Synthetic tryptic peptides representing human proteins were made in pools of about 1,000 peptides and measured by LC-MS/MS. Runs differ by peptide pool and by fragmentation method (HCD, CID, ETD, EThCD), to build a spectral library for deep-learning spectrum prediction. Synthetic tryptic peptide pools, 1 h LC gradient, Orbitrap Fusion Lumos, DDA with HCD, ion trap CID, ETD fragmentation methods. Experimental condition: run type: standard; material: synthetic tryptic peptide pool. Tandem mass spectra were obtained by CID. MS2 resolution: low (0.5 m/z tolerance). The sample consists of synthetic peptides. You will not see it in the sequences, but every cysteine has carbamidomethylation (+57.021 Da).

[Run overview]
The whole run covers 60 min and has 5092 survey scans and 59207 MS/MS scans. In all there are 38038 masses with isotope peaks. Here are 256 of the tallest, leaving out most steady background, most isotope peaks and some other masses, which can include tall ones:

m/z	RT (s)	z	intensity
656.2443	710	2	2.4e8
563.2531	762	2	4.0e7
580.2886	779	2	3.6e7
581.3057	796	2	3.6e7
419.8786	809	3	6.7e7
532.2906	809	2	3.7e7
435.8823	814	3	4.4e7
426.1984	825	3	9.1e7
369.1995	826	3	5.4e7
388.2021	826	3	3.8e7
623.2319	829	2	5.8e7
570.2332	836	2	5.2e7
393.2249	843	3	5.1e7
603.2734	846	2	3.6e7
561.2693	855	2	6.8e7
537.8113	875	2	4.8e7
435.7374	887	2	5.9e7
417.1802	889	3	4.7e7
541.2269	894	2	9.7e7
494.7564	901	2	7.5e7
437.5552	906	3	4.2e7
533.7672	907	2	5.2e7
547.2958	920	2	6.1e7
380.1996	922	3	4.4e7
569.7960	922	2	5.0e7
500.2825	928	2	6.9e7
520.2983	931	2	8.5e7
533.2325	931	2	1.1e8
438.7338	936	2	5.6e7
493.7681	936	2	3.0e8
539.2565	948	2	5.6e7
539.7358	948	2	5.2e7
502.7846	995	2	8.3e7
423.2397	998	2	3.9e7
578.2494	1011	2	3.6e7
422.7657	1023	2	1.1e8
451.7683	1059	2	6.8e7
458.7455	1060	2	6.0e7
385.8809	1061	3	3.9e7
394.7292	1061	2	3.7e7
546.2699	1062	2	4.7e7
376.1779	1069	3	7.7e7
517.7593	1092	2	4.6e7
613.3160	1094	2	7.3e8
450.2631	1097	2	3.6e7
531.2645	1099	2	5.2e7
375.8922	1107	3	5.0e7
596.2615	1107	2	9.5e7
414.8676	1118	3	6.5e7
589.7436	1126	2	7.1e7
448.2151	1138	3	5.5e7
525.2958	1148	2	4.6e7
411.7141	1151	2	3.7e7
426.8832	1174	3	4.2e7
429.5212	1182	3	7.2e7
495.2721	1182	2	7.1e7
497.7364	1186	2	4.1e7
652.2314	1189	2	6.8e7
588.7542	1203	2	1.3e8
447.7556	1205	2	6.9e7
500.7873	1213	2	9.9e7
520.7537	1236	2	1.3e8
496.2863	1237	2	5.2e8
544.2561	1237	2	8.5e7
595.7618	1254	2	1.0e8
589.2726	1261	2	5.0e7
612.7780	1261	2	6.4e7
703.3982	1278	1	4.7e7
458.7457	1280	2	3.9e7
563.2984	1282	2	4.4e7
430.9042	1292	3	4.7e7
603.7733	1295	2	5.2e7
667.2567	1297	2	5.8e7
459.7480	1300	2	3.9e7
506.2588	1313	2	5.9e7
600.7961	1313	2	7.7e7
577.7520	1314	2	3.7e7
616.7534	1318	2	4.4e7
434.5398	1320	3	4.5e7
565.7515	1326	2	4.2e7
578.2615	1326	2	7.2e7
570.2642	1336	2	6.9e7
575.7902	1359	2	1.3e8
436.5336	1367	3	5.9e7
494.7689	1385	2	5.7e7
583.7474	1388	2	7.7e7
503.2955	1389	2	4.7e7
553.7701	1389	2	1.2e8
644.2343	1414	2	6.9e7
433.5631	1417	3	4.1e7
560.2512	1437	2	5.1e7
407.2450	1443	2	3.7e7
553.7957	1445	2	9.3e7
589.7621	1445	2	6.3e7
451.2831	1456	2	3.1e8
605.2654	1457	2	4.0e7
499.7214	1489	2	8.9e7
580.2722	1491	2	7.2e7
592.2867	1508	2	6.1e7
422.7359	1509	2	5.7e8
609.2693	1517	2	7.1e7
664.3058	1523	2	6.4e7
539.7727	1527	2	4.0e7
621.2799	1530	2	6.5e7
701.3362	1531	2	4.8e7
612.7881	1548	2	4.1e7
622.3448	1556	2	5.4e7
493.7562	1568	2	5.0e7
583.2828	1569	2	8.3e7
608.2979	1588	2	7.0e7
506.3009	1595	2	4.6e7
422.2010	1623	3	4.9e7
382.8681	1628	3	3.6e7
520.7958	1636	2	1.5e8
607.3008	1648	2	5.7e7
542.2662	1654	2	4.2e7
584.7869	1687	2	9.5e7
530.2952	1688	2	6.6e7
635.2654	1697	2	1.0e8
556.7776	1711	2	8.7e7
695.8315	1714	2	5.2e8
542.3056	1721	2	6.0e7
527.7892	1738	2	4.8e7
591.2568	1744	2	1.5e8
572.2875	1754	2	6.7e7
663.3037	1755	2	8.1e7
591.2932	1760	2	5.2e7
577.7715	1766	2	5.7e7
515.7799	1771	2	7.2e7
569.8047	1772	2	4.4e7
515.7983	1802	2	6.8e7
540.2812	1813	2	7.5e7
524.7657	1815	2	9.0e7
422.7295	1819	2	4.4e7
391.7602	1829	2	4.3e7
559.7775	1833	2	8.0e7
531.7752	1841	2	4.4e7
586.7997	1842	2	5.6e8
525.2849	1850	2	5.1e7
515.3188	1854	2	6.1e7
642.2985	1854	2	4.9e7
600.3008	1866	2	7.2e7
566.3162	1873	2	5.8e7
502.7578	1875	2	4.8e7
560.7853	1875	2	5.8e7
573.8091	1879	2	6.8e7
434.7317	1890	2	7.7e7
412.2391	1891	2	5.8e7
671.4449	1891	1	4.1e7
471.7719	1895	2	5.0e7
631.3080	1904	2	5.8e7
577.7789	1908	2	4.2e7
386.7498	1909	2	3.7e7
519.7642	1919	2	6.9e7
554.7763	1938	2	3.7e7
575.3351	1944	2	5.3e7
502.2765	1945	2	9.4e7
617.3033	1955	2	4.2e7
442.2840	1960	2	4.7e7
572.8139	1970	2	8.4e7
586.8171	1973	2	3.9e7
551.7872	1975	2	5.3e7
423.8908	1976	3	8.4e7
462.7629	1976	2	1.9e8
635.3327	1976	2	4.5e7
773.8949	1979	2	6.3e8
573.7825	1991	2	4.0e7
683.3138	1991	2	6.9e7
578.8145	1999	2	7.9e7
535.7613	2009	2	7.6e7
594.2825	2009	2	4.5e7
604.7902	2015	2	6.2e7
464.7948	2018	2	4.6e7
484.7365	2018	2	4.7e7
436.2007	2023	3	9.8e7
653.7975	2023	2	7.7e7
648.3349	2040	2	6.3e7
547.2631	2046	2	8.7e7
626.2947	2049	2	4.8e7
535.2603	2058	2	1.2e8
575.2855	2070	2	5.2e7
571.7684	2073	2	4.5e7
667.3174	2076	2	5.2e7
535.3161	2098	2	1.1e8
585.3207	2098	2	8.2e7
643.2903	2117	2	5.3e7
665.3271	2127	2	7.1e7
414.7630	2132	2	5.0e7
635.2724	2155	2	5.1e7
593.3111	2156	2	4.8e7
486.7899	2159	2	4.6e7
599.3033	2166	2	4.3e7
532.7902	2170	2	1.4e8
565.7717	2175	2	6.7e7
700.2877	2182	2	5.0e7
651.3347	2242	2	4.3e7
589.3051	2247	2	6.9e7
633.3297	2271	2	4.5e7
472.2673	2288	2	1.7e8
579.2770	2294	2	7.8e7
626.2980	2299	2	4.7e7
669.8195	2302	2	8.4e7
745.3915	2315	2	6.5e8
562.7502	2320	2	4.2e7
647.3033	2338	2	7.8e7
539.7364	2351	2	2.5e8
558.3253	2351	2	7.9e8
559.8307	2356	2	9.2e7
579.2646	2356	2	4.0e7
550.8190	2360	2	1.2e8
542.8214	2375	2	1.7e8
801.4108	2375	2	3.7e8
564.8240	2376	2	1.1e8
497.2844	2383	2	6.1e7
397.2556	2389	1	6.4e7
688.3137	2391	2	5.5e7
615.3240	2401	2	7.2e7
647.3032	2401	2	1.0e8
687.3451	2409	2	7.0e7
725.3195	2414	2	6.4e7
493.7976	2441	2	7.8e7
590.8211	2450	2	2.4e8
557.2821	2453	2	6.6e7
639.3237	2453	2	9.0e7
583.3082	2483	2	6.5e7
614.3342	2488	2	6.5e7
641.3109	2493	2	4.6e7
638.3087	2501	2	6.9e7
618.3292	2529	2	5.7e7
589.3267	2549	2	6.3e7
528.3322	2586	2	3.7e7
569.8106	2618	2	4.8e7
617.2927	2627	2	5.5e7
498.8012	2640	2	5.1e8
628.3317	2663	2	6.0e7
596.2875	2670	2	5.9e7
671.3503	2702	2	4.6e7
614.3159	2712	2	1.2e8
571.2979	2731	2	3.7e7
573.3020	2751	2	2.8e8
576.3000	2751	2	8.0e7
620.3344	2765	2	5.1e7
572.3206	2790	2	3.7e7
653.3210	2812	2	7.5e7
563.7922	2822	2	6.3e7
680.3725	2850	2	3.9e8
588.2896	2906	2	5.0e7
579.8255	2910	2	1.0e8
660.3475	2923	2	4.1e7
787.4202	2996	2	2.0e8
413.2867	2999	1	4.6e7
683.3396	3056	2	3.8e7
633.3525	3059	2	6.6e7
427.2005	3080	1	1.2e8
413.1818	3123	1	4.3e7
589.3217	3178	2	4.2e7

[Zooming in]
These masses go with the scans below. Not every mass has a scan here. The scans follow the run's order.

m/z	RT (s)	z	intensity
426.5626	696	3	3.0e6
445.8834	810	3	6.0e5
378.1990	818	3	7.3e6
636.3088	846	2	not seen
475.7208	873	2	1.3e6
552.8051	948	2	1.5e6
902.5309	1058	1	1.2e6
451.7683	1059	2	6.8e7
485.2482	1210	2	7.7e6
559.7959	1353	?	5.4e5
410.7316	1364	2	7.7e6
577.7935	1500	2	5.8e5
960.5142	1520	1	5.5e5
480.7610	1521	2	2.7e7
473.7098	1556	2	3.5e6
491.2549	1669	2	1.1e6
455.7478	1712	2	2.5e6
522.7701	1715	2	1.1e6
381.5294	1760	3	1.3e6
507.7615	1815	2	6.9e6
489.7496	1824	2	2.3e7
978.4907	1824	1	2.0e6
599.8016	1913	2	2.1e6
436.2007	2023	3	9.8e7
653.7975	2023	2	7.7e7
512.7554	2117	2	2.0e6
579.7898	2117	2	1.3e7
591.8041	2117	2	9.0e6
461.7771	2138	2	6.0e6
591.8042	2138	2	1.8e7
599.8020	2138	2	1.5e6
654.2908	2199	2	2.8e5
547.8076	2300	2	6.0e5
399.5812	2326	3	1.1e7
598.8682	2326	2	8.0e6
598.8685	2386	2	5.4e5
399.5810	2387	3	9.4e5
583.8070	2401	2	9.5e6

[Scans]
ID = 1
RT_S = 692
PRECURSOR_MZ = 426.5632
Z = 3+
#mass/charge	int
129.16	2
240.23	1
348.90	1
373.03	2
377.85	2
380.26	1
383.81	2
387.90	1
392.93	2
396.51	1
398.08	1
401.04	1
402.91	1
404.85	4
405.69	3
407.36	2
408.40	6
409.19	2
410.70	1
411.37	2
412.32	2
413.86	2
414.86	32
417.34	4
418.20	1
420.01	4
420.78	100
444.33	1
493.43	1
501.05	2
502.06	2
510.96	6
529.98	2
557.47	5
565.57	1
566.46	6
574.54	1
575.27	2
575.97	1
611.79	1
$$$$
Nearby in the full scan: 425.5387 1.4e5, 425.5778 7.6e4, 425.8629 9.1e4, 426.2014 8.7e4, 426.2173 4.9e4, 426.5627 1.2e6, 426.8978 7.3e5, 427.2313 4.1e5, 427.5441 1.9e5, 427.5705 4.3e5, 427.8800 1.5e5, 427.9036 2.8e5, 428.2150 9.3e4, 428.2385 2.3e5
First choice: EKFEKDKPEK (90%)
Assigned peaks:
373.03 → y3
404.85 → b3
420.78 → p-18^3
510.96 → y8^2

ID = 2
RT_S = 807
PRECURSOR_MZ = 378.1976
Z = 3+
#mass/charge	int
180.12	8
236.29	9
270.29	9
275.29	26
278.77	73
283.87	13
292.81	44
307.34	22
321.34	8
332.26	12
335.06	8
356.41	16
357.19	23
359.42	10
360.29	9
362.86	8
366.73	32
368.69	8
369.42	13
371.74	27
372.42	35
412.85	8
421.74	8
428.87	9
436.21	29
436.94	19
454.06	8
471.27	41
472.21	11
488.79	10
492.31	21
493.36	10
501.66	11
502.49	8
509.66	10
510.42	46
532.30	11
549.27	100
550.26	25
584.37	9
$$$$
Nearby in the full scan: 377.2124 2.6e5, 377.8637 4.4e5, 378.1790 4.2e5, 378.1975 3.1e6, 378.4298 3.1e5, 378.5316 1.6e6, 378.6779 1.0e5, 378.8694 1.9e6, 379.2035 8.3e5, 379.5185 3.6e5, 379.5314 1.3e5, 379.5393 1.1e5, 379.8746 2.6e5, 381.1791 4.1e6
First choice: LKNDLGCQGK (99%)
Assigned peaks:
236.29 → b4^2
275.29 → y5^2
292.81 → b5^2
321.34 → b6^2
332.26 → y3
372.42 → p-18^3
471.27 → b4
472.21 → b4 13C
492.31 → y4
510.42 → y9^2
549.27 → y5
550.26 → y5 13C
584.37 → b5

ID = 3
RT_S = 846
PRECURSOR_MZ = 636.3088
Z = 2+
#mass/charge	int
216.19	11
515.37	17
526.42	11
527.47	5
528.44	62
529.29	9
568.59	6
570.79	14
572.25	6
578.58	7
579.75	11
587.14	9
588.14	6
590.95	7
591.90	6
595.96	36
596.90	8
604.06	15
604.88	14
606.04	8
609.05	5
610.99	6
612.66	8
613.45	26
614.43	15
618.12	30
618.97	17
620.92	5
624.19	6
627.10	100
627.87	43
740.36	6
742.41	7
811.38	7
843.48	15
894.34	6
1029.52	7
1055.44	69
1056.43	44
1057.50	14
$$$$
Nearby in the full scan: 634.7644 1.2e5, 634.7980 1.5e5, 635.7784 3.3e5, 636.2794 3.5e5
First choice: (+42.01)-AEGETESPGPKK (99%)
Assigned peaks:
515.37 → y10^2
526.42 → y5
527.47 → y5 13C
579.75 → y11^2
613.45 → y6
627.10 → p-18^2
742.41 → y7
843.48 → y8 or b8
1029.52 → y10

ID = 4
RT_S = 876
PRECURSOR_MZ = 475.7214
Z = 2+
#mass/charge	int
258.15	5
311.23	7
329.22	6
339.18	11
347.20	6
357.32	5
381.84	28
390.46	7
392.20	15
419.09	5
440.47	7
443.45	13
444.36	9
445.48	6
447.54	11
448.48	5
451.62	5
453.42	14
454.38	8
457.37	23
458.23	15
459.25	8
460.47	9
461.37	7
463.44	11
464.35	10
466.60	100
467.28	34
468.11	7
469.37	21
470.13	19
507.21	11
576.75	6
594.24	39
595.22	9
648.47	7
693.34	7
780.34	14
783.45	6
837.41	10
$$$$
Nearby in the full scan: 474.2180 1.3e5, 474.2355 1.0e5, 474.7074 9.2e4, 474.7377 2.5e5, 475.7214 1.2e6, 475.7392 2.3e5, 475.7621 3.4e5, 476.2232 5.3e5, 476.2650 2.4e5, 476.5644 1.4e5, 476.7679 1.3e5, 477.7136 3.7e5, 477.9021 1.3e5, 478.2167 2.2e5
First choice: IGSVSCDGR (99%)
Assigned peaks:
258.15 → b3
339.18 → b4-18
347.20 → y3
357.32 → b4
381.84 → y7-18^2
466.60 → p-18^2
507.21 → y4
594.24 → y5
595.22 → y5 13C
693.34 → y6
780.34 → y7
837.41 → y8

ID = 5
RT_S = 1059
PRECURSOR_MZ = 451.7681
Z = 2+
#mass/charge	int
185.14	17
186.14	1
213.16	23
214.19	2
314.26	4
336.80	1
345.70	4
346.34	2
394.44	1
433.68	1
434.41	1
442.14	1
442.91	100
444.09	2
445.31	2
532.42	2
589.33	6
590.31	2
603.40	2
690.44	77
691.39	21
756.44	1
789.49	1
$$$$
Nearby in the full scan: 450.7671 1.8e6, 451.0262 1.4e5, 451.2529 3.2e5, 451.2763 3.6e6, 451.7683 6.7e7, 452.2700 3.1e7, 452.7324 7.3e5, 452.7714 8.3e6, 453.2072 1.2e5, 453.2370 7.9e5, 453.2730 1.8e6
First choice: LVTGSVQAK (85%); alternatively LVTDKAAGK (15%)
Assigned peaks, assuming the first:
185.14 → a2
213.16 → b2
314.26 → b3
345.70 → y7^2
442.91 → p-18^2
589.33 → y6
590.31 → y6 13C
690.44 → y7
691.39 → y7 13C
756.44 → b8

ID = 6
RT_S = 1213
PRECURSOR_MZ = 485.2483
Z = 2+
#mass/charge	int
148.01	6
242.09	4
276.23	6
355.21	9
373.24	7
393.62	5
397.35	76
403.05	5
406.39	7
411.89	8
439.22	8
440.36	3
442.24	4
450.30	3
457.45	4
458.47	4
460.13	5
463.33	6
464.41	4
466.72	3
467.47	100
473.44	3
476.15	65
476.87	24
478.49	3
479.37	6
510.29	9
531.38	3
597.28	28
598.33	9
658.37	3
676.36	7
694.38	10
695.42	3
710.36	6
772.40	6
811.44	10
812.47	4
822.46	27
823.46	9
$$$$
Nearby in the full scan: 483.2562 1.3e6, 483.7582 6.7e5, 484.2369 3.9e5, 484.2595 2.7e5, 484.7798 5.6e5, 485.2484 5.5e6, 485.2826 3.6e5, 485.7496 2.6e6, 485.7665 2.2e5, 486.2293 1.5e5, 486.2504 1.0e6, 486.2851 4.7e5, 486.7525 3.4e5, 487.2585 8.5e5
First choice: ASTISAYKE (99%)
Assigned peaks:
148.01 → y1
242.09 → b3-18
276.23 → y2
355.21 → b4-18
373.24 → b4
397.35 → y7-18^2
406.39 → y7^2
411.89 → b8^2
439.22 → y3
442.24 → b5-18
460.13 → b5
476.15 → p-18^2
510.29 → y4
531.38 → b6
597.28 → y5
598.33 → y5 13C
676.36 → b7-18
694.38 → b7
695.42 → b7 13C
710.36 → y6
811.44 → y7
812.47 → y7 13C
822.46 → b8
823.46 → b8 13C

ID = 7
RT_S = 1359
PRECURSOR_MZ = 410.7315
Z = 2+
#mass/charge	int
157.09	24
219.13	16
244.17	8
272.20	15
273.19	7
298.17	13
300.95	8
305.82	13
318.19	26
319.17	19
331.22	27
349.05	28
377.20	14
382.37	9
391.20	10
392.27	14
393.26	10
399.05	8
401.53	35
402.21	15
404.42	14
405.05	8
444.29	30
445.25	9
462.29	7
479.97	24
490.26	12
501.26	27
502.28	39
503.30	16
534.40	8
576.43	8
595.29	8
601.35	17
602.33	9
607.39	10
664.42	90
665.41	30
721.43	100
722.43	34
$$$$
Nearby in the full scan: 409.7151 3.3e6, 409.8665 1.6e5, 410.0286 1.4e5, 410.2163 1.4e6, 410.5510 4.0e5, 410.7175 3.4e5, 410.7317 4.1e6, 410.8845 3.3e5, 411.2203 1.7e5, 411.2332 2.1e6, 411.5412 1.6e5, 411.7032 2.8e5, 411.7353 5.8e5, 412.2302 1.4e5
First choice: VGGYLSPK (99%)
Assigned peaks:
157.09 → b2
244.17 → y2
331.22 → y3
377.20 → b4
401.53 → p-18^2
444.29 → y4
445.25 → y4 13C
462.29 → a5
490.26 → b5
607.39 → y5
664.42 → y6
665.41 → y6 13C
721.43 → y7
722.43 → y7 13C

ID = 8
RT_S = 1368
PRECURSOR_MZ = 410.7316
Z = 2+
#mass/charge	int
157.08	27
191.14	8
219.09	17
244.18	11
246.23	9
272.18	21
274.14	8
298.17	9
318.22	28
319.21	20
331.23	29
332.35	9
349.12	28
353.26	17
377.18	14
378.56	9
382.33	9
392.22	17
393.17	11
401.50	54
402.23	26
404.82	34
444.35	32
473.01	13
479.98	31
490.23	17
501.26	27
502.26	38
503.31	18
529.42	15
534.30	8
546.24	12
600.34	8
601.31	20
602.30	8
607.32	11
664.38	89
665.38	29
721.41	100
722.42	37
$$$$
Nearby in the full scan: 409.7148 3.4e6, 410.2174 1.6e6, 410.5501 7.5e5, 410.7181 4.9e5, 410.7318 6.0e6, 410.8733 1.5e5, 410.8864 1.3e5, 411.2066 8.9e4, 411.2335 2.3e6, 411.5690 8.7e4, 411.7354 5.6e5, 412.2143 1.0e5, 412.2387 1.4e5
Same precursor as scan 7 and at about the same time. The peaks in common include that scan's b4, b5, y2, y3, y4, y5, y6 and y7.
First choice: VGGYLSPK (99%)
Assigned peaks:
157.08 → b2
244.18 → y2
331.23 → y3
377.18 → b4
401.50 → p-18^2
444.35 → y4
490.23 → b5
607.32 → y5
664.38 → y6
665.38 → y6 13C
721.41 → y7
722.42 → y7 13C

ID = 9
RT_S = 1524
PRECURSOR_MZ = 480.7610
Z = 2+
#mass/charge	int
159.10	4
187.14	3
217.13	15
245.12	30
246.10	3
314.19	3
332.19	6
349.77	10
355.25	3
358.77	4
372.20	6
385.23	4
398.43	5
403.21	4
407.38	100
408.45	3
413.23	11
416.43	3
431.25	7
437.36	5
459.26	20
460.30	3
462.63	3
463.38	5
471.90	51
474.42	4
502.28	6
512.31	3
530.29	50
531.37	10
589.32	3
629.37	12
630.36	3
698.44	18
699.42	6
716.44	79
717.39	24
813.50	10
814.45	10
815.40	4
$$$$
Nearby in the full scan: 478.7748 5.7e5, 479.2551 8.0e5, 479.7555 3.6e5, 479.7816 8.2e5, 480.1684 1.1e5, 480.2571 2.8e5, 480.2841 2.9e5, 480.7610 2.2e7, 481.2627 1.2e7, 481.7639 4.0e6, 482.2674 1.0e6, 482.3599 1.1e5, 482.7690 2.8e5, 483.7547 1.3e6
First choice: FPSVASPQK (99%)
Assigned peaks:
217.13 → a2
245.12 → b2
314.19 → b3-18
332.19 → b3
349.77 → y7-18^2
355.25 → y3-17
358.77 → y7^2
372.20 → y3
403.21 → a4
407.38 → y8^2
413.23 → b4-18
431.25 → b4
459.26 → y4
460.30 → y4 13C
471.90 → p-18^2
502.28 → b5
512.31 → y5-18
530.29 → y5
531.37 → y5 13C
589.32 → b6
629.37 → y6
630.36 → y6 13C
698.44 → y7-18
716.44 → y7
717.39 → y7 13C
813.50 → y8
814.45 → b8
815.40 → b8 13C

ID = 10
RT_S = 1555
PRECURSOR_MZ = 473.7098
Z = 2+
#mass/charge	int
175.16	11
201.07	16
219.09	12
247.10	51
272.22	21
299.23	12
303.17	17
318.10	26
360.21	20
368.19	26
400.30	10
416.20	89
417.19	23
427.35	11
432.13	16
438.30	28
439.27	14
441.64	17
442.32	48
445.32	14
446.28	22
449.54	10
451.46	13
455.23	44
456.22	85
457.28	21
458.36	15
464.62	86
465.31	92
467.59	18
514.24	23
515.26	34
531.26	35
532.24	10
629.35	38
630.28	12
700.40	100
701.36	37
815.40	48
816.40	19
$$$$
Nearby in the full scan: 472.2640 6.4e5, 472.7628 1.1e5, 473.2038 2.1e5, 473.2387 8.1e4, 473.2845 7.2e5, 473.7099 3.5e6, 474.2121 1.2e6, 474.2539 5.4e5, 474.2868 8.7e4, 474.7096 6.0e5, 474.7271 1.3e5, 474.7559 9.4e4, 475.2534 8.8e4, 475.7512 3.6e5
First choice: MDANVLM(+15.99)H (98%)
Assigned peaks:
219.09 → a2
247.10 → b2
303.17 → y2
318.10 → b3
416.20 → y3
417.19 → y3 13C
432.13 → b4
464.62 → p-18^2
514.24 → b5-17
515.26 → y4
531.26 → b5
532.24 → b5 13C
629.35 → y5
630.28 → y5 13C
700.40 → y6
701.36 → y6 13C
815.40 → y7
816.40 → y7 13C

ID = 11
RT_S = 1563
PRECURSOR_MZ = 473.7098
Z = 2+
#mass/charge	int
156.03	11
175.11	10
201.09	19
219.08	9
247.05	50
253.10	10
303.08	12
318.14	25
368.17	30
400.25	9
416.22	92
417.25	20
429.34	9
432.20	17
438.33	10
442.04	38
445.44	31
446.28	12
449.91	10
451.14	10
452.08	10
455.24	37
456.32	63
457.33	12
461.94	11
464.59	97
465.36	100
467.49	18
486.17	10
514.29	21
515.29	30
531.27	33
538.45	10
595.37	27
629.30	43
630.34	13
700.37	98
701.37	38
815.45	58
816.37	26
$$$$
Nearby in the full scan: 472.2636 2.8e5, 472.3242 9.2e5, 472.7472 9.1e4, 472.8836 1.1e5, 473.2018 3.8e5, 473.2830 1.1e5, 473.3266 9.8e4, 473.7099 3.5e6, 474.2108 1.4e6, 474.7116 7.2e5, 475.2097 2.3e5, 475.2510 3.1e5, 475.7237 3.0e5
The same precursor as scan 10 and at about the same time. Shared peaks include that scan's b4, b5, y2, y3, y4, y5, y6 and y7.
First choice: MDANVLM(+15.99)H (99%)
Assigned peaks:
156.03 → y1
219.08 → a2
247.05 → b2
303.08 → y2
318.14 → b3
416.22 → y3
417.25 → y3 13C
432.20 → b4
464.59 → p-18^2
514.29 → b5-17
515.29 → y4
531.27 → b5
629.30 → y5
630.34 → y5 13C
700.37 → y6
701.37 → y6 13C
815.45 → y7
816.37 → y7 13C

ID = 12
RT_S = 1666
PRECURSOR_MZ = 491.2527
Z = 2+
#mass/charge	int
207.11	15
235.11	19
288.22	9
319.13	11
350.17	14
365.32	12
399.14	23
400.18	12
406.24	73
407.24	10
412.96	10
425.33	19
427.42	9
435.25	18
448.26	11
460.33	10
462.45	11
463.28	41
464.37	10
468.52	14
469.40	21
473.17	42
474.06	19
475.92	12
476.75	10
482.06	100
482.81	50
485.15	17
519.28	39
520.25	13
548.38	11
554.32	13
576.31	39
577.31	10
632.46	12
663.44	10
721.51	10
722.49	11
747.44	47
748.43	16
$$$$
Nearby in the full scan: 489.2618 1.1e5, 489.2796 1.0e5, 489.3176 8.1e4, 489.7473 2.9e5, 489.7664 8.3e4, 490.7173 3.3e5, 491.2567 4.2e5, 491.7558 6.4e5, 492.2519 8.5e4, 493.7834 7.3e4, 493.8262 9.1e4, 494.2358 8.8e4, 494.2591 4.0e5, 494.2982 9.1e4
First choice: YADLISSGR (99%)
Assigned peaks:
207.11 → a2
235.11 → b2
319.13 → y3
350.17 → b3
406.24 → y4
407.24 → y4 13C
435.25 → a4
463.28 → b4
464.37 → b4 13C
482.06 → p-18^2
519.28 → y5
520.25 → y5 13C
548.38 → a5
576.31 → b5
577.31 → b5 13C
632.46 → y6
663.44 → b6
747.44 → y7
748.43 → y7 13C

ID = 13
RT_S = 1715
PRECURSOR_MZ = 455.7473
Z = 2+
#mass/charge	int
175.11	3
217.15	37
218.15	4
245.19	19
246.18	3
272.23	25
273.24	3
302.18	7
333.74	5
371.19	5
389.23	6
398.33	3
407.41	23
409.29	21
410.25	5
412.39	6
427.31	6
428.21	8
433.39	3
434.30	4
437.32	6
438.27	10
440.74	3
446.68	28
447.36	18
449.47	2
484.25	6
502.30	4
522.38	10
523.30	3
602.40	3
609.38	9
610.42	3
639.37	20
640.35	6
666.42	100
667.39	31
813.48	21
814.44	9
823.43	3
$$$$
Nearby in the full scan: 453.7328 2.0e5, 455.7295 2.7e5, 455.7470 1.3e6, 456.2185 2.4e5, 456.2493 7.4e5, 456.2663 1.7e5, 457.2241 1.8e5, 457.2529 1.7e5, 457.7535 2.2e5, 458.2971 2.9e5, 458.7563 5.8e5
First choice: PFGSIHPR (99%)
Assigned peaks:
175.11 → y1
217.15 → a2
245.19 → b2
272.23 → y2
302.18 → b3
333.74 → y6^2
371.19 → b4-18
389.23 → b4
407.41 → y7^2
409.29 → y3
410.25 → y3 13C
446.68 → p-18^2
484.25 → b5-18
502.30 → b5
522.38 → y4
523.30 → y4 13C
609.38 → y5
610.42 → y5 13C
639.37 → b6
640.35 → b6 13C
666.42 → y6
667.39 → y6 13C
813.48 → y7
814.44 → y7 13C

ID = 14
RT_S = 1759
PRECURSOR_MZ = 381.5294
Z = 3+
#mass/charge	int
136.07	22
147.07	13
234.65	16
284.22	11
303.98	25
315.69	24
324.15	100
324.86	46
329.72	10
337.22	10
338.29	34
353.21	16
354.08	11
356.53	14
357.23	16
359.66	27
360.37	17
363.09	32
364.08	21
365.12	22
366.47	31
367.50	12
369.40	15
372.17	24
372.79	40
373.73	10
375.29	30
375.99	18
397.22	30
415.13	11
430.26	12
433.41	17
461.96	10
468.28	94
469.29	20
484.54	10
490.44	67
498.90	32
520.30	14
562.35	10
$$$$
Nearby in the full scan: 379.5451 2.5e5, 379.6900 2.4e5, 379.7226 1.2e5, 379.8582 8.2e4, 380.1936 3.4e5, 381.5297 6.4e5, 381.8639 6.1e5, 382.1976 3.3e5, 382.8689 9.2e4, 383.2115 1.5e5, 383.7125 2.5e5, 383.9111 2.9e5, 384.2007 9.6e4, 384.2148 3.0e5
First choice: YNHFLAIHQ (99%)
Assigned peaks:
136.07 → immonium Y
147.07 → y1
234.65 → y4^2
284.22 → y2
338.29 → b5^2
397.22 → y3
415.13 → b3
430.26 → b7^2
433.41 → y7^2
468.28 → y4
469.29 → y4 13C
490.44 → y8^2
498.90 → b8^2
562.35 → b4

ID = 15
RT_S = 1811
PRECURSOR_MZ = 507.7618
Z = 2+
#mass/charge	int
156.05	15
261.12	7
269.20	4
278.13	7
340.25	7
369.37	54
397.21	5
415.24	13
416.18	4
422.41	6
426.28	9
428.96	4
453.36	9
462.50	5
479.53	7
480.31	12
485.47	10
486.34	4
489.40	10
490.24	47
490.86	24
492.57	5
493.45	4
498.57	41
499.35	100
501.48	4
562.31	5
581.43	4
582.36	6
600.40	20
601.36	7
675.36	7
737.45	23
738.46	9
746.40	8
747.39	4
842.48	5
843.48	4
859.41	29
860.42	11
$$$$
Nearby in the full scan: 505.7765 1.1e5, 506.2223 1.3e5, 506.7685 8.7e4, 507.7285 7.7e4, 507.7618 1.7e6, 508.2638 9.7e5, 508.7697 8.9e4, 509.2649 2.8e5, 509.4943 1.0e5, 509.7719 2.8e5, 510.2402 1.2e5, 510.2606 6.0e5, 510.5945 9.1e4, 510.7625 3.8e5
Against scan 14, the neutral mass is about 128.06 Da lighter. Recurring here: that scan's b3 and b4. Shifted by that mass, divided by the ion's charge: scan 14's y2 to 156.05 (y1 here), y3 to 269.20 (y2 here), y4 to 340.25 (y3 here), y7^2 to 369.37 (y6^2 here), y8^2 to 426.28 (y7^2 here).
First choice: YNHFLAIH (99%)
Assigned peaks:
156.05 → y1
261.12 → b2-17
269.20 → y2
278.13 → b2
340.25 → y3
369.37 → y6^2
397.21 → b3-18
415.24 → b3
416.18 → b3 13C
426.28 → y7^2
453.36 → y4
498.57 → p-18^2
562.31 → b4
582.36 → y5-18
600.40 → y5
601.36 → y5 13C
675.36 → b5
737.45 → y6
738.46 → y6 13C
746.40 → b6
747.39 → b6 13C
842.48 → b7-17
859.41 → b7
860.42 → b7 13C

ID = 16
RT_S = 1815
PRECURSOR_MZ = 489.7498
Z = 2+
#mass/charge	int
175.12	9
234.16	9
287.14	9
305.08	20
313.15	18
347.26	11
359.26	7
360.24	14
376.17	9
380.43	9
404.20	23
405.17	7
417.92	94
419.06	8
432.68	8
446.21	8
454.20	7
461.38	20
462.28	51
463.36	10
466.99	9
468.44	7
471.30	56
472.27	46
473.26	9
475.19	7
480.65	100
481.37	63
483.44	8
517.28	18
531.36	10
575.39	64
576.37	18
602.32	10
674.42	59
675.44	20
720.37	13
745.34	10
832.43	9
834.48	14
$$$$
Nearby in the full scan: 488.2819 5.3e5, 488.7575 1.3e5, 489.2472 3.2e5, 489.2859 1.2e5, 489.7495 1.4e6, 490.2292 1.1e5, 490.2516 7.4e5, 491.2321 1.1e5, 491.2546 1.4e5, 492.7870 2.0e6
First choice: GSCVLDLSK (99%)
Assigned peaks:
234.16 → y2
287.14 → b3-18
305.08 → b3
347.26 → y3
376.17 → a4
404.20 → b4
405.17 → b4 13C
417.92 → y7^2
461.38 → y8^2
462.28 → y4
463.36 → y4 13C
480.65 → p-18^2
517.28 → b5
575.39 → y5
576.37 → y5 13C
674.42 → y6
675.44 → y6 13C
745.34 → b7
832.43 → b8
834.48 → y7

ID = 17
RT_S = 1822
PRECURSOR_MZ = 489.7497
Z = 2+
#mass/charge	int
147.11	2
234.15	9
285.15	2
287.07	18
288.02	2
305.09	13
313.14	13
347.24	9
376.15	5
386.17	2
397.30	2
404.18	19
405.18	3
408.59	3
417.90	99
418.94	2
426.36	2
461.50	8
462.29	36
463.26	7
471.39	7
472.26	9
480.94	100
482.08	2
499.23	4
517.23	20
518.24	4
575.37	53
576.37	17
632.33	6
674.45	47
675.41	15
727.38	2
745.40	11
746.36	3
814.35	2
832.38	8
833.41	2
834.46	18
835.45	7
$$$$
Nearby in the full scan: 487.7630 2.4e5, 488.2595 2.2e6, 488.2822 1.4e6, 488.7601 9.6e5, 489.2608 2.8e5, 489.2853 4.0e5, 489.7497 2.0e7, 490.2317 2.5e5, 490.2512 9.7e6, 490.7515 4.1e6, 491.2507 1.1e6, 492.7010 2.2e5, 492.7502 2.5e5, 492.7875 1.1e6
Same precursor as scan 16 and at about the same time. Recurring here: that scan's y2, y3, y4, y5, y6, y7, y7^2 and y8^2.
First choice: GSCVLDLSK (99%)
Assigned peaks:
147.11 → y1
234.15 → y2
287.07 → b3-18
305.09 → b3
347.24 → y3
376.15 → a4
386.17 → b4-18
404.18 → b4
405.18 → b4 13C
417.90 → y7^2
461.50 → y8^2
462.29 → y4
463.26 → y4 13C
480.94 → p-18^2
499.23 → b5-18
517.23 → b5
518.24 → b5 13C
575.37 → y5
576.37 → y5 13C
632.33 → b6
674.45 → y6
675.41 → y6 13C
727.38 → b7-18
745.40 → b7
746.36 → b7 13C
814.35 → b8-18
832.38 → b8
833.41 → b8 13C
834.46 → y7
835.45 → y7 13C

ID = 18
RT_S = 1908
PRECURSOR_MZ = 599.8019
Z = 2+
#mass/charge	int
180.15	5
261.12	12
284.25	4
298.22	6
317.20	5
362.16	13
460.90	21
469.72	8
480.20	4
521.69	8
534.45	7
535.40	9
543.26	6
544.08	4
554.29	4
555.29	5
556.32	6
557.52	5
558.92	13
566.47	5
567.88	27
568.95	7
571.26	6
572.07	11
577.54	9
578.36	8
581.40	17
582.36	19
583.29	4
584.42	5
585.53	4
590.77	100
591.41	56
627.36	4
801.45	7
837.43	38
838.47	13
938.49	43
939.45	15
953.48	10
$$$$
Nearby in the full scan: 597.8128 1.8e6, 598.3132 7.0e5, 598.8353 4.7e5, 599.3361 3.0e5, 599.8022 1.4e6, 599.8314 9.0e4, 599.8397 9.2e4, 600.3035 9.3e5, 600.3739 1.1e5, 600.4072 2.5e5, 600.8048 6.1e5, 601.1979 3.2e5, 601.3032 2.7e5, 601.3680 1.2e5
First choice: LM(+15.99)TPIM(+15.99)YAAR (99%)
Assigned peaks:
261.12 → b2
317.20 → y3
362.16 → b3
460.90 → y8-18^2
469.72 → y8^2
480.20 → y4
543.26 → y9^2
554.29 → b5-18
555.29 → b5-17
590.77 → p-18^2
627.36 → y5
837.43 → y7
838.47 → y7 13C
938.49 → y8
939.45 → y8 13C
953.48 → b8

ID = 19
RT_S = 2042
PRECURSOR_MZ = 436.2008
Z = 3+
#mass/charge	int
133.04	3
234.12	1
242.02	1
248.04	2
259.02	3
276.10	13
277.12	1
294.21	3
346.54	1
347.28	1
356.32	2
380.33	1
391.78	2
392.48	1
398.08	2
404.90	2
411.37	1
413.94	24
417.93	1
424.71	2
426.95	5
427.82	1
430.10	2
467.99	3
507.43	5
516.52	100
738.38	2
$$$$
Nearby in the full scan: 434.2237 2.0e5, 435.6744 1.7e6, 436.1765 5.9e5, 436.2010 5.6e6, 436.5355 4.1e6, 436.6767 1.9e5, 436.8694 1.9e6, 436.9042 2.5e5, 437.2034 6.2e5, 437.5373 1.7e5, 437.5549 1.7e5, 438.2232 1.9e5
First choice: DCPLQFHDFK (99%)
Assigned peaks:
248.04 → a2
276.10 → b2
294.21 → y2
516.52 → y8^2

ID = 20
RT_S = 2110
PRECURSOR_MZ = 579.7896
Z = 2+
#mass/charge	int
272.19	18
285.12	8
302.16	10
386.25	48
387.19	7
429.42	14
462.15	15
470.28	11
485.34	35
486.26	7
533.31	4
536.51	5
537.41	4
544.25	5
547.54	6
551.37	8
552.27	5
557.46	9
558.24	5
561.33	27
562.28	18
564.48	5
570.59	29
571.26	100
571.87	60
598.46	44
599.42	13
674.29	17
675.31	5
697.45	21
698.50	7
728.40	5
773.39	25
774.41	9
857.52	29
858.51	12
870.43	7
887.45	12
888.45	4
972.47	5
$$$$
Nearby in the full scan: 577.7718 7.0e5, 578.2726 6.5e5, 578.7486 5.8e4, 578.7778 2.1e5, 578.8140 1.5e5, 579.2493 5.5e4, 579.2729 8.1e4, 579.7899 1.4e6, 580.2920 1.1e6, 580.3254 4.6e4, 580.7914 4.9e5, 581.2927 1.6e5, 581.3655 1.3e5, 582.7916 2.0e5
First choice: WDCVLVNPR (99%)
Assigned peaks:
272.19 → y2
285.12 → b2-17
302.16 → b2
386.25 → y3
387.19 → y3 13C
429.42 → y7^2
462.15 → b3
485.34 → y4
486.26 → y4 13C
533.31 → a4
544.25 → b4-17
561.33 → b4
571.26 → p-18^2
598.46 → y5
599.42 → y5 13C
674.29 → b5
675.31 → b5 13C
697.45 → y6
698.50 → y6 13C
773.39 → b6
774.41 → b6 13C
857.52 → y7
858.51 → y7 13C
870.43 → b7-17
887.45 → b7
888.45 → b7 13C
972.47 → y8

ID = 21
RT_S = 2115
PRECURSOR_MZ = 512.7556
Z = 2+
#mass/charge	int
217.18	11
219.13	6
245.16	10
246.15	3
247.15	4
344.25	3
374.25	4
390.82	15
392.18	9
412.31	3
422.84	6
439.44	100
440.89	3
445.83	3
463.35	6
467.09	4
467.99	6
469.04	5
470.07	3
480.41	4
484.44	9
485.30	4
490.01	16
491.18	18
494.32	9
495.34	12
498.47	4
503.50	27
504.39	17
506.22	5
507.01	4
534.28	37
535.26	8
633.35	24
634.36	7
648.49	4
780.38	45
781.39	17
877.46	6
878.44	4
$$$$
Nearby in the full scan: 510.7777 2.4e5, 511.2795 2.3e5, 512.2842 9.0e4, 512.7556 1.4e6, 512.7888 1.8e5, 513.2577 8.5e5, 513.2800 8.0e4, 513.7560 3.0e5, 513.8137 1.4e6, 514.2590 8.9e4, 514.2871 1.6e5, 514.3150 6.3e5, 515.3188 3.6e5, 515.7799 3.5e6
First choice: FPFVCQAR (99%)
Assigned peaks:
217.18 → a2
245.16 → b2
246.15 → y2
390.82 → y6^2
392.18 → b3
439.44 → y7^2
463.35 → a4
491.18 → b4
534.28 → y4
535.26 → y4 13C
633.35 → y5
634.36 → y5 13C
780.38 → y6
781.39 → y6 13C
877.46 → y7
878.44 → y7 13C

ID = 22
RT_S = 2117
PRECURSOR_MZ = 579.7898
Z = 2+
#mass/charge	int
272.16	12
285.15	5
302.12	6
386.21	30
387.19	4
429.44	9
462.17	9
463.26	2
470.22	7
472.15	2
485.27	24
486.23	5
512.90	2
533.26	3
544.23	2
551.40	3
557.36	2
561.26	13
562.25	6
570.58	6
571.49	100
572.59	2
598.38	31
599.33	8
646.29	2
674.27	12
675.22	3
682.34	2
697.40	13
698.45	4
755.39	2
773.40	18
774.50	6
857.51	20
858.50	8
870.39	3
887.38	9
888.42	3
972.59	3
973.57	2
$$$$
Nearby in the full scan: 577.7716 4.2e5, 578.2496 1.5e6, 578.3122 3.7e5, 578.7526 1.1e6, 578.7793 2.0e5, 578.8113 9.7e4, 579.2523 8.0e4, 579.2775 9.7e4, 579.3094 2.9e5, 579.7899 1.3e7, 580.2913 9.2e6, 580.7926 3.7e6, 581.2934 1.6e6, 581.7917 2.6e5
The same precursor as scan 20 and at about the same time. Shared peaks include that scan's y2, y3, y4, y5, y6, y7, y7^2 and y8.
First choice: WDCVLVNPR (99%)
Assigned peaks:
272.16 → y2
302.12 → b2
386.21 → y3
387.19 → y3 13C
429.44 → y7^2
462.17 → b3
463.26 → b3 13C
485.27 → y4
486.23 → y4 13C
533.26 → a4
561.26 → b4
562.25 → b4 13C
598.38 → y5
599.33 → y5 13C
674.27 → b5
675.22 → b5 13C
697.40 → y6
698.45 → y6 13C
755.39 → b6-18
773.40 → b6
774.50 → b6 13C
857.51 → y7
858.50 → y7 13C
870.39 → b7-17
887.38 → b7
888.42 → b7 13C
972.59 → y8
973.57 → y8 13C

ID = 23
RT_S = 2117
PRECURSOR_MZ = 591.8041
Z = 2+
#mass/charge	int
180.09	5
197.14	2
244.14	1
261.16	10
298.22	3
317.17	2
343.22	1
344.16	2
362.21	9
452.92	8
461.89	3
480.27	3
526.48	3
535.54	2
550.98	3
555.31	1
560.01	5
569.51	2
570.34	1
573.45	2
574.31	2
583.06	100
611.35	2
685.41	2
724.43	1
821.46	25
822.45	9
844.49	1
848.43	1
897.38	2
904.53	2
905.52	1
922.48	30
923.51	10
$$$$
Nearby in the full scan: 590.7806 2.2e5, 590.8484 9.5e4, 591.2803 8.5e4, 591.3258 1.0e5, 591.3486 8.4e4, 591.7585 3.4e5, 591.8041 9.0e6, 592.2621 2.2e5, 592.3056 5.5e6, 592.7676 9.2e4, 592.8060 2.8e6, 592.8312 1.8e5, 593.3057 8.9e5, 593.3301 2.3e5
Relative to scan 18, the neutral mass is about 16.00 Da lighter. Recurring here: that scan's b2, b3, y3 and y4. Moved by the same mass, divided by the ion's charge: scan 18's y5 to 611.35, y7 to 821.46, y8 to 922.48, y8^2 to 461.89, y9^2 to 535.54.
First choice: LM(+15.99)TPIMYAAR (99%)
Assigned peaks:
261.16 → b2
317.17 → y3
344.16 → b3-18
362.21 → b3
452.92 → y8-18^2
461.89 → y8^2
480.27 → y4
526.48 → y9-18^2
535.54 → y9^2
583.06 → p-18^2
611.35 → y5
685.41 → b6-18
821.46 → y7
822.45 → y7 13C
848.43 → b7-18
904.53 → y8-18
922.48 → y8
923.51 → y8 13C

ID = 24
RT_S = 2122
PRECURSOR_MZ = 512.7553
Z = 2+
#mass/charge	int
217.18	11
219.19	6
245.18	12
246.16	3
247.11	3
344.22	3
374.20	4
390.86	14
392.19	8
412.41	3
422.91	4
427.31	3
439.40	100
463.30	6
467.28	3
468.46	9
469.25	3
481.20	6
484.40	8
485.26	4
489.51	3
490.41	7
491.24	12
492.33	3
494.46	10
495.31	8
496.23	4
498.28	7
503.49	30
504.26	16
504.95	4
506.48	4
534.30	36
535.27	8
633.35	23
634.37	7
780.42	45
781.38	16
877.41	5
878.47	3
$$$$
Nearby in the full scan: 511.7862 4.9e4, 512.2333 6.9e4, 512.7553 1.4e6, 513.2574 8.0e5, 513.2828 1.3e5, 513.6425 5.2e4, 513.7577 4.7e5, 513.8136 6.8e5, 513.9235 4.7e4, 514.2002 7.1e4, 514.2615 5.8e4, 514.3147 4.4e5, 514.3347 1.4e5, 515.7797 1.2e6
Same precursor as scan 21 and at about the same time. Recurring here: that scan's b4, y2, y4, y5, y6, y6^2, y7 and y7^2.
First choice: FPFVCQAR (99%)
Assigned peaks:
217.18 → a2
245.18 → b2
246.16 → y2
390.86 → y6^2
392.19 → b3
439.40 → y7^2
463.30 → a4
491.24 → b4
492.33 → b4 13C
503.49 → p-18^2
534.30 → y4
535.27 → y4 13C
633.35 → y5
634.37 → y5 13C
780.42 → y6
781.38 → y6 13C
877.41 → y7
878.47 → y7 13C

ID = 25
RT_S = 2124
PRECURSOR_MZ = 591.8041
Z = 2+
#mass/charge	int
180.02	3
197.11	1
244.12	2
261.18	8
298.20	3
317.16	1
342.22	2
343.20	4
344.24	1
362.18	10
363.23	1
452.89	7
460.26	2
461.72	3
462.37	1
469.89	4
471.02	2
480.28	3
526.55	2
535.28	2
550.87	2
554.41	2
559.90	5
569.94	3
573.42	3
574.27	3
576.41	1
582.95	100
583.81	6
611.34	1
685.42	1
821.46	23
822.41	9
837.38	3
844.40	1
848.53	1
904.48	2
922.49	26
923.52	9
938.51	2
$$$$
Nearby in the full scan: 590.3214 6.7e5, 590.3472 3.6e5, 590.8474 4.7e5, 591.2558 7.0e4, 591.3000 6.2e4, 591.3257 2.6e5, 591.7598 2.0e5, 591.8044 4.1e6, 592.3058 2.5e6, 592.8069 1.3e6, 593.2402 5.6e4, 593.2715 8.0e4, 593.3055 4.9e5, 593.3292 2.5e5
Same precursor as scan 23 and at about the same time. Recurring here: scan 23's b2, b3, y4, y7, y8 and y8^2.
First choice: LM(+15.99)TPIMYAAR (99%)
Assigned peaks:
244.12 → b2-17
261.18 → b2
362.18 → b3
363.23 → b3 13C
452.89 → y8-18^2
461.72 → y8^2
480.28 → y4
582.95 → p-18^2
821.46 → y7
822.41 → y7 13C
904.48 → y8-18
922.49 → y8
923.52 → y8 13C

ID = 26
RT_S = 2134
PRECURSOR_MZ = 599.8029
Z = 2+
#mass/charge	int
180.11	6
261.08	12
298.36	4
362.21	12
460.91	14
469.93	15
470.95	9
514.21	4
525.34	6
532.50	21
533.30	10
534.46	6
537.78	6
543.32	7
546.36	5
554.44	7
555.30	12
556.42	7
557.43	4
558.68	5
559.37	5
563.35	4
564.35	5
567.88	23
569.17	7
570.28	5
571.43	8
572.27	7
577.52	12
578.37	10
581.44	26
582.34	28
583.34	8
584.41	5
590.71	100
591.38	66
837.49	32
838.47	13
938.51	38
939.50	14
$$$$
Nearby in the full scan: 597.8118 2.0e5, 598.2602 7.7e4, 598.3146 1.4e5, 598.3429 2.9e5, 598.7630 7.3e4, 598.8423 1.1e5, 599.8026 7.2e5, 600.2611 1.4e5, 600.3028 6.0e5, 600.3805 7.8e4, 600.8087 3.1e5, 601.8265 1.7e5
The same precursor as scan 18, but 4 min later. Recurring here: that scan's b2, b3, y7, y8, y8^2 and y9^2.
First choice: LM(+15.99)TPIM(+15.99)YAAR (90%)
Assigned peaks:
261.08 → b2
362.21 → b3
460.91 → y8-18^2
469.93 → y8^2
543.32 → y9^2
554.44 → b5-18
590.71 → p-18^2
837.49 → y7
838.47 → y7 13C
938.51 → y8
939.50 → y8 13C

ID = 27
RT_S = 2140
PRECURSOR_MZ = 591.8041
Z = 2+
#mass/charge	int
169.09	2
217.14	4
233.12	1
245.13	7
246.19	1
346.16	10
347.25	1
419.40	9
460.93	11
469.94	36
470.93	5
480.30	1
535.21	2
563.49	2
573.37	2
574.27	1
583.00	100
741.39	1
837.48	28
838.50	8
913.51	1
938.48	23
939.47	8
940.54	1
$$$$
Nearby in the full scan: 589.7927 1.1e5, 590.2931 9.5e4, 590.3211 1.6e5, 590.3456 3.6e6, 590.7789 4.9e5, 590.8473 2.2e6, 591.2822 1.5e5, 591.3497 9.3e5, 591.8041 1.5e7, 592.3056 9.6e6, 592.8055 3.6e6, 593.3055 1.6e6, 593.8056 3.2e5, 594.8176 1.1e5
Against scan 18, this peptide measures about 16.00 Da lighter. Recurring here: that scan's y4, y7, y8 and y8^2. Moved by the same mass: scan 18's b2 to 245.13, b3 to 346.16.
First choice: LMTPIM(+15.99)YAAR (99%)
Assigned peaks:
217.14 → a2
245.13 → b2
346.16 → b3
419.40 → y7^2
460.93 → y8-18^2
469.94 → y8^2
480.30 → y4
583.00 → p-18^2
837.48 → y7
838.50 → y7 13C
938.48 → y8
939.47 → y8 13C

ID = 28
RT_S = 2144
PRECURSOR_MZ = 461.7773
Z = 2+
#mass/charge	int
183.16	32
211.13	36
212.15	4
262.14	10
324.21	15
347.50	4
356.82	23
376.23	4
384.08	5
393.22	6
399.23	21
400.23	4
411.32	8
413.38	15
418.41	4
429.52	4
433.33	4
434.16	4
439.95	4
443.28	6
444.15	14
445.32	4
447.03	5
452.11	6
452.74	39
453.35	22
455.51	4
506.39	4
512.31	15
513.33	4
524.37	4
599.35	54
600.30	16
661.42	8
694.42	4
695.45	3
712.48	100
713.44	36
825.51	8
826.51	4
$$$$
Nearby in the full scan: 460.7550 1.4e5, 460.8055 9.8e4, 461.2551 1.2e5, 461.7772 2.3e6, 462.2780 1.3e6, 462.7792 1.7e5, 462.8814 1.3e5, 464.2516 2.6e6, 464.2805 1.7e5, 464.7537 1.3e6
First choice: PLLSLHSR (99%)
Assigned peaks:
183.16 → a2
211.13 → b2
262.14 → y2
324.21 → b3
356.82 → y6^2
393.22 → b4-18
399.23 → y3
400.23 → y3 13C
411.32 → b4
413.38 → y7^2
452.74 → p-18^2
506.39 → b5-18
512.31 → y4
513.33 → y4 13C
524.37 → b5
599.35 → y5
600.30 → y5 13C
661.42 → b6
694.42 → y6-18
712.48 → y6
713.44 → y6 13C
825.51 → y7
826.51 → y7 13C

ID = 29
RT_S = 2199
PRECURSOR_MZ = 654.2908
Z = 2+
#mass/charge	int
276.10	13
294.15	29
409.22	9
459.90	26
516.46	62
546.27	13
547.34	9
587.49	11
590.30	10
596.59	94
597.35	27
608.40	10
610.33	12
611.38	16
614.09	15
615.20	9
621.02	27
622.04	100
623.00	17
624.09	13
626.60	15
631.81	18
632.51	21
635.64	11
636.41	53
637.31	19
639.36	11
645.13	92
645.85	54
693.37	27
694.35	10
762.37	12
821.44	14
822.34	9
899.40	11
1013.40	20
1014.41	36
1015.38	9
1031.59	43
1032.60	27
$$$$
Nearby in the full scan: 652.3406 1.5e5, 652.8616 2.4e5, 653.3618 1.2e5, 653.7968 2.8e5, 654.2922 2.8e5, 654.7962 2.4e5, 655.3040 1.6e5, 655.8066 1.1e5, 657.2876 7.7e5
First choice: DCPLQ(+0.98)FHDFK (90%)
Assigned peaks:
276.10 → b2
294.15 → y2
409.22 → y3
546.27 → y4
596.59 → y9^2
645.13 → p-18^2
693.37 → y5
694.35 → y5 13C
762.37 → b6
822.34 → y6
899.40 → b7
1014.41 → b8
1015.38 → b8 13C

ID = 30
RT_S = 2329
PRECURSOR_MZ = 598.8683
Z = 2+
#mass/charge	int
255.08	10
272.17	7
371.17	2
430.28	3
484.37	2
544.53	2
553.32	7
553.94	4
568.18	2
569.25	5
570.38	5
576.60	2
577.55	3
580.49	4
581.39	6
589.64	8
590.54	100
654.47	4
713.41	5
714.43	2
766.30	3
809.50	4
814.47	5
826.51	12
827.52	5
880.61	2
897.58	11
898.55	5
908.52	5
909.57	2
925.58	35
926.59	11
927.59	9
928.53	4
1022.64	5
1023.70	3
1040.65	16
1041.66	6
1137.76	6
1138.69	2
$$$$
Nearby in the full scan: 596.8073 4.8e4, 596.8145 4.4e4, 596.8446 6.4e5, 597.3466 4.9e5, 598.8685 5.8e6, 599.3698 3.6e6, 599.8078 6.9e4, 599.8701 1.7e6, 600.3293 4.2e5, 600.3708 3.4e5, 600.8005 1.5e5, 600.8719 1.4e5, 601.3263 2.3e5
First choice: RLLCGLLVPR (99%)
Assigned peaks:
255.08 → y2-17
272.17 → y2
371.17 → y3
484.37 → y4
580.49 → y5-17
589.64 → p-18^2
654.47 → y6
713.41 → b6
714.43 → b6 13C
809.50 → b7-17
814.47 → y7
826.51 → b7
827.52 → b7 13C
897.58 → a8
908.52 → b8-17
925.58 → b8
926.59 → b8 13C
927.59 → y8
928.53 → y8 13C
1022.64 → b9
1040.65 → y9
1041.66 → y9 13C

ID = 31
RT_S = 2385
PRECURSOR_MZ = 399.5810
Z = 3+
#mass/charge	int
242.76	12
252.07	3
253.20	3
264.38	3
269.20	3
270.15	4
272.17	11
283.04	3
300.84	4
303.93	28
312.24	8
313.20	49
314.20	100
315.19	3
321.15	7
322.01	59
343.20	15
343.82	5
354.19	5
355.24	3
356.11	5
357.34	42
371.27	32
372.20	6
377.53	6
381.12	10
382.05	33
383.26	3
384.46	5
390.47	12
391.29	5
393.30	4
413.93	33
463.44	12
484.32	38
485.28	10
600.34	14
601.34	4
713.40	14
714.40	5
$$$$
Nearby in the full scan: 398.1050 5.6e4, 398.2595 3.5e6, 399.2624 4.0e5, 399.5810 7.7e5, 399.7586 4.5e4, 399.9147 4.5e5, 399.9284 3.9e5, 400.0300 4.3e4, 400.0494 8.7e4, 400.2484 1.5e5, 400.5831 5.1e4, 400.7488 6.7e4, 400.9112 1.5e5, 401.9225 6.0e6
The same neutral mass as scan 30, at another charge. Recurring here: scan 30's b6, y2, y3 and y4.
First choice: RLLCGLLVPR (99%)
Assigned peaks:
242.76 → y4^2
253.20 → b2-17
270.15 → b2
272.17 → y2
300.84 → b5^2
354.19 → y3-17
357.34 → b6^2
371.27 → y3
372.20 → y3 13C
413.93 → b7^2
463.44 → b8^2
484.32 → y4
485.28 → y4 13C
600.34 → b5
601.34 → b5 13C
713.40 → b6
714.40 → b6 13C

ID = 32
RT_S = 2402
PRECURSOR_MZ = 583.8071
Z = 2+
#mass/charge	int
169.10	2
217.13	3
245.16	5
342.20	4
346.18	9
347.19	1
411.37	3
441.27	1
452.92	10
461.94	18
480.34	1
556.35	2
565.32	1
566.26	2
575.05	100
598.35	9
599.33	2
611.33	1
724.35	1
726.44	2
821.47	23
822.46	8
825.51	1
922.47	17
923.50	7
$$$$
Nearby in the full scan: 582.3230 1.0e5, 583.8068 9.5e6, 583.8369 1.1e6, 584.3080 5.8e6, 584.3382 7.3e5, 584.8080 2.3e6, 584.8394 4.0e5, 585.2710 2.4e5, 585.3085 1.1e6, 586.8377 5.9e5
Compared with scan 23, this peptide measures about 15.99 Da lighter. Recurring here: scan 23's y4, y7, y8 and y8^2. Shifted by that mass: that scan's b2 to 245.16, b3 to 346.18.
First choice: LMTPIMYAAR (99%)
Assigned peaks:
217.13 → a2
245.16 → b2
346.18 → b3
411.37 → y7^2
452.92 → y8-18^2
461.94 → y8^2
480.34 → y4
556.35 → b5
575.05 → p-18^2
821.47 → y7
922.47 → y8
923.50 → y8 13C

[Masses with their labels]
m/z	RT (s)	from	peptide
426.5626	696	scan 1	EKFEKDKPEK
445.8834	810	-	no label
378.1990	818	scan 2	LKNDLGCQGK
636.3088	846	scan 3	(+42.01)-AEGETESPGPKK
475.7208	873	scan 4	IGSVSCDGR
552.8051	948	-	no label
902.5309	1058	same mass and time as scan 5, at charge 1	LVTGSVQAK
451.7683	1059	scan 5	LVTGSVQAK
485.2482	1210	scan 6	ASTISAYKE
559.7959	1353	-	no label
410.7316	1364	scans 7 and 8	VGGYLSPK
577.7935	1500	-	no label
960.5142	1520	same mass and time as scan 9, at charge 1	FPSVASPQK
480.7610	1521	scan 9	FPSVASPQK
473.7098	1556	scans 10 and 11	MDANVLM(+15.99)H
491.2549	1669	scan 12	YADLISSGR
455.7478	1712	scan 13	PFGSIHPR
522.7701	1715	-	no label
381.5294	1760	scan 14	YNHFLAIHQ
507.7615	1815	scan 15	YNHFLAIH
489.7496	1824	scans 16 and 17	GSCVLDLSK
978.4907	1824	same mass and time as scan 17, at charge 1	GSCVLDLSK
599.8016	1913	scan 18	LM(+15.99)TPIM(+15.99)YAAR
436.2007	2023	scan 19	DCPLQFHDFK
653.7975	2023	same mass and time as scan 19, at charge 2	DCPLQFHDFK
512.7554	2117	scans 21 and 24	FPFVCQAR
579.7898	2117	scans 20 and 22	WDCVLVNPR
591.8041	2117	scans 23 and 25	LM(+15.99)TPIMYAAR
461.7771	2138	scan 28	PLLSLHSR
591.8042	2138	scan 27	LMTPIM(+15.99)YAAR
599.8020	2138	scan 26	LM(+15.99)TPIM(+15.99)YAAR
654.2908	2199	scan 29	DCPLQ(+0.98)FHDFK
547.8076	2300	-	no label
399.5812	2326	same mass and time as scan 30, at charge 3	RLLCGLLVPR
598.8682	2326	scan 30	RLLCGLLVPR
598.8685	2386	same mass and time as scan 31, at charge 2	RLLCGLLVPR
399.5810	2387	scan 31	RLLCGLLVPR
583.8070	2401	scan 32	LMTPIMYAAR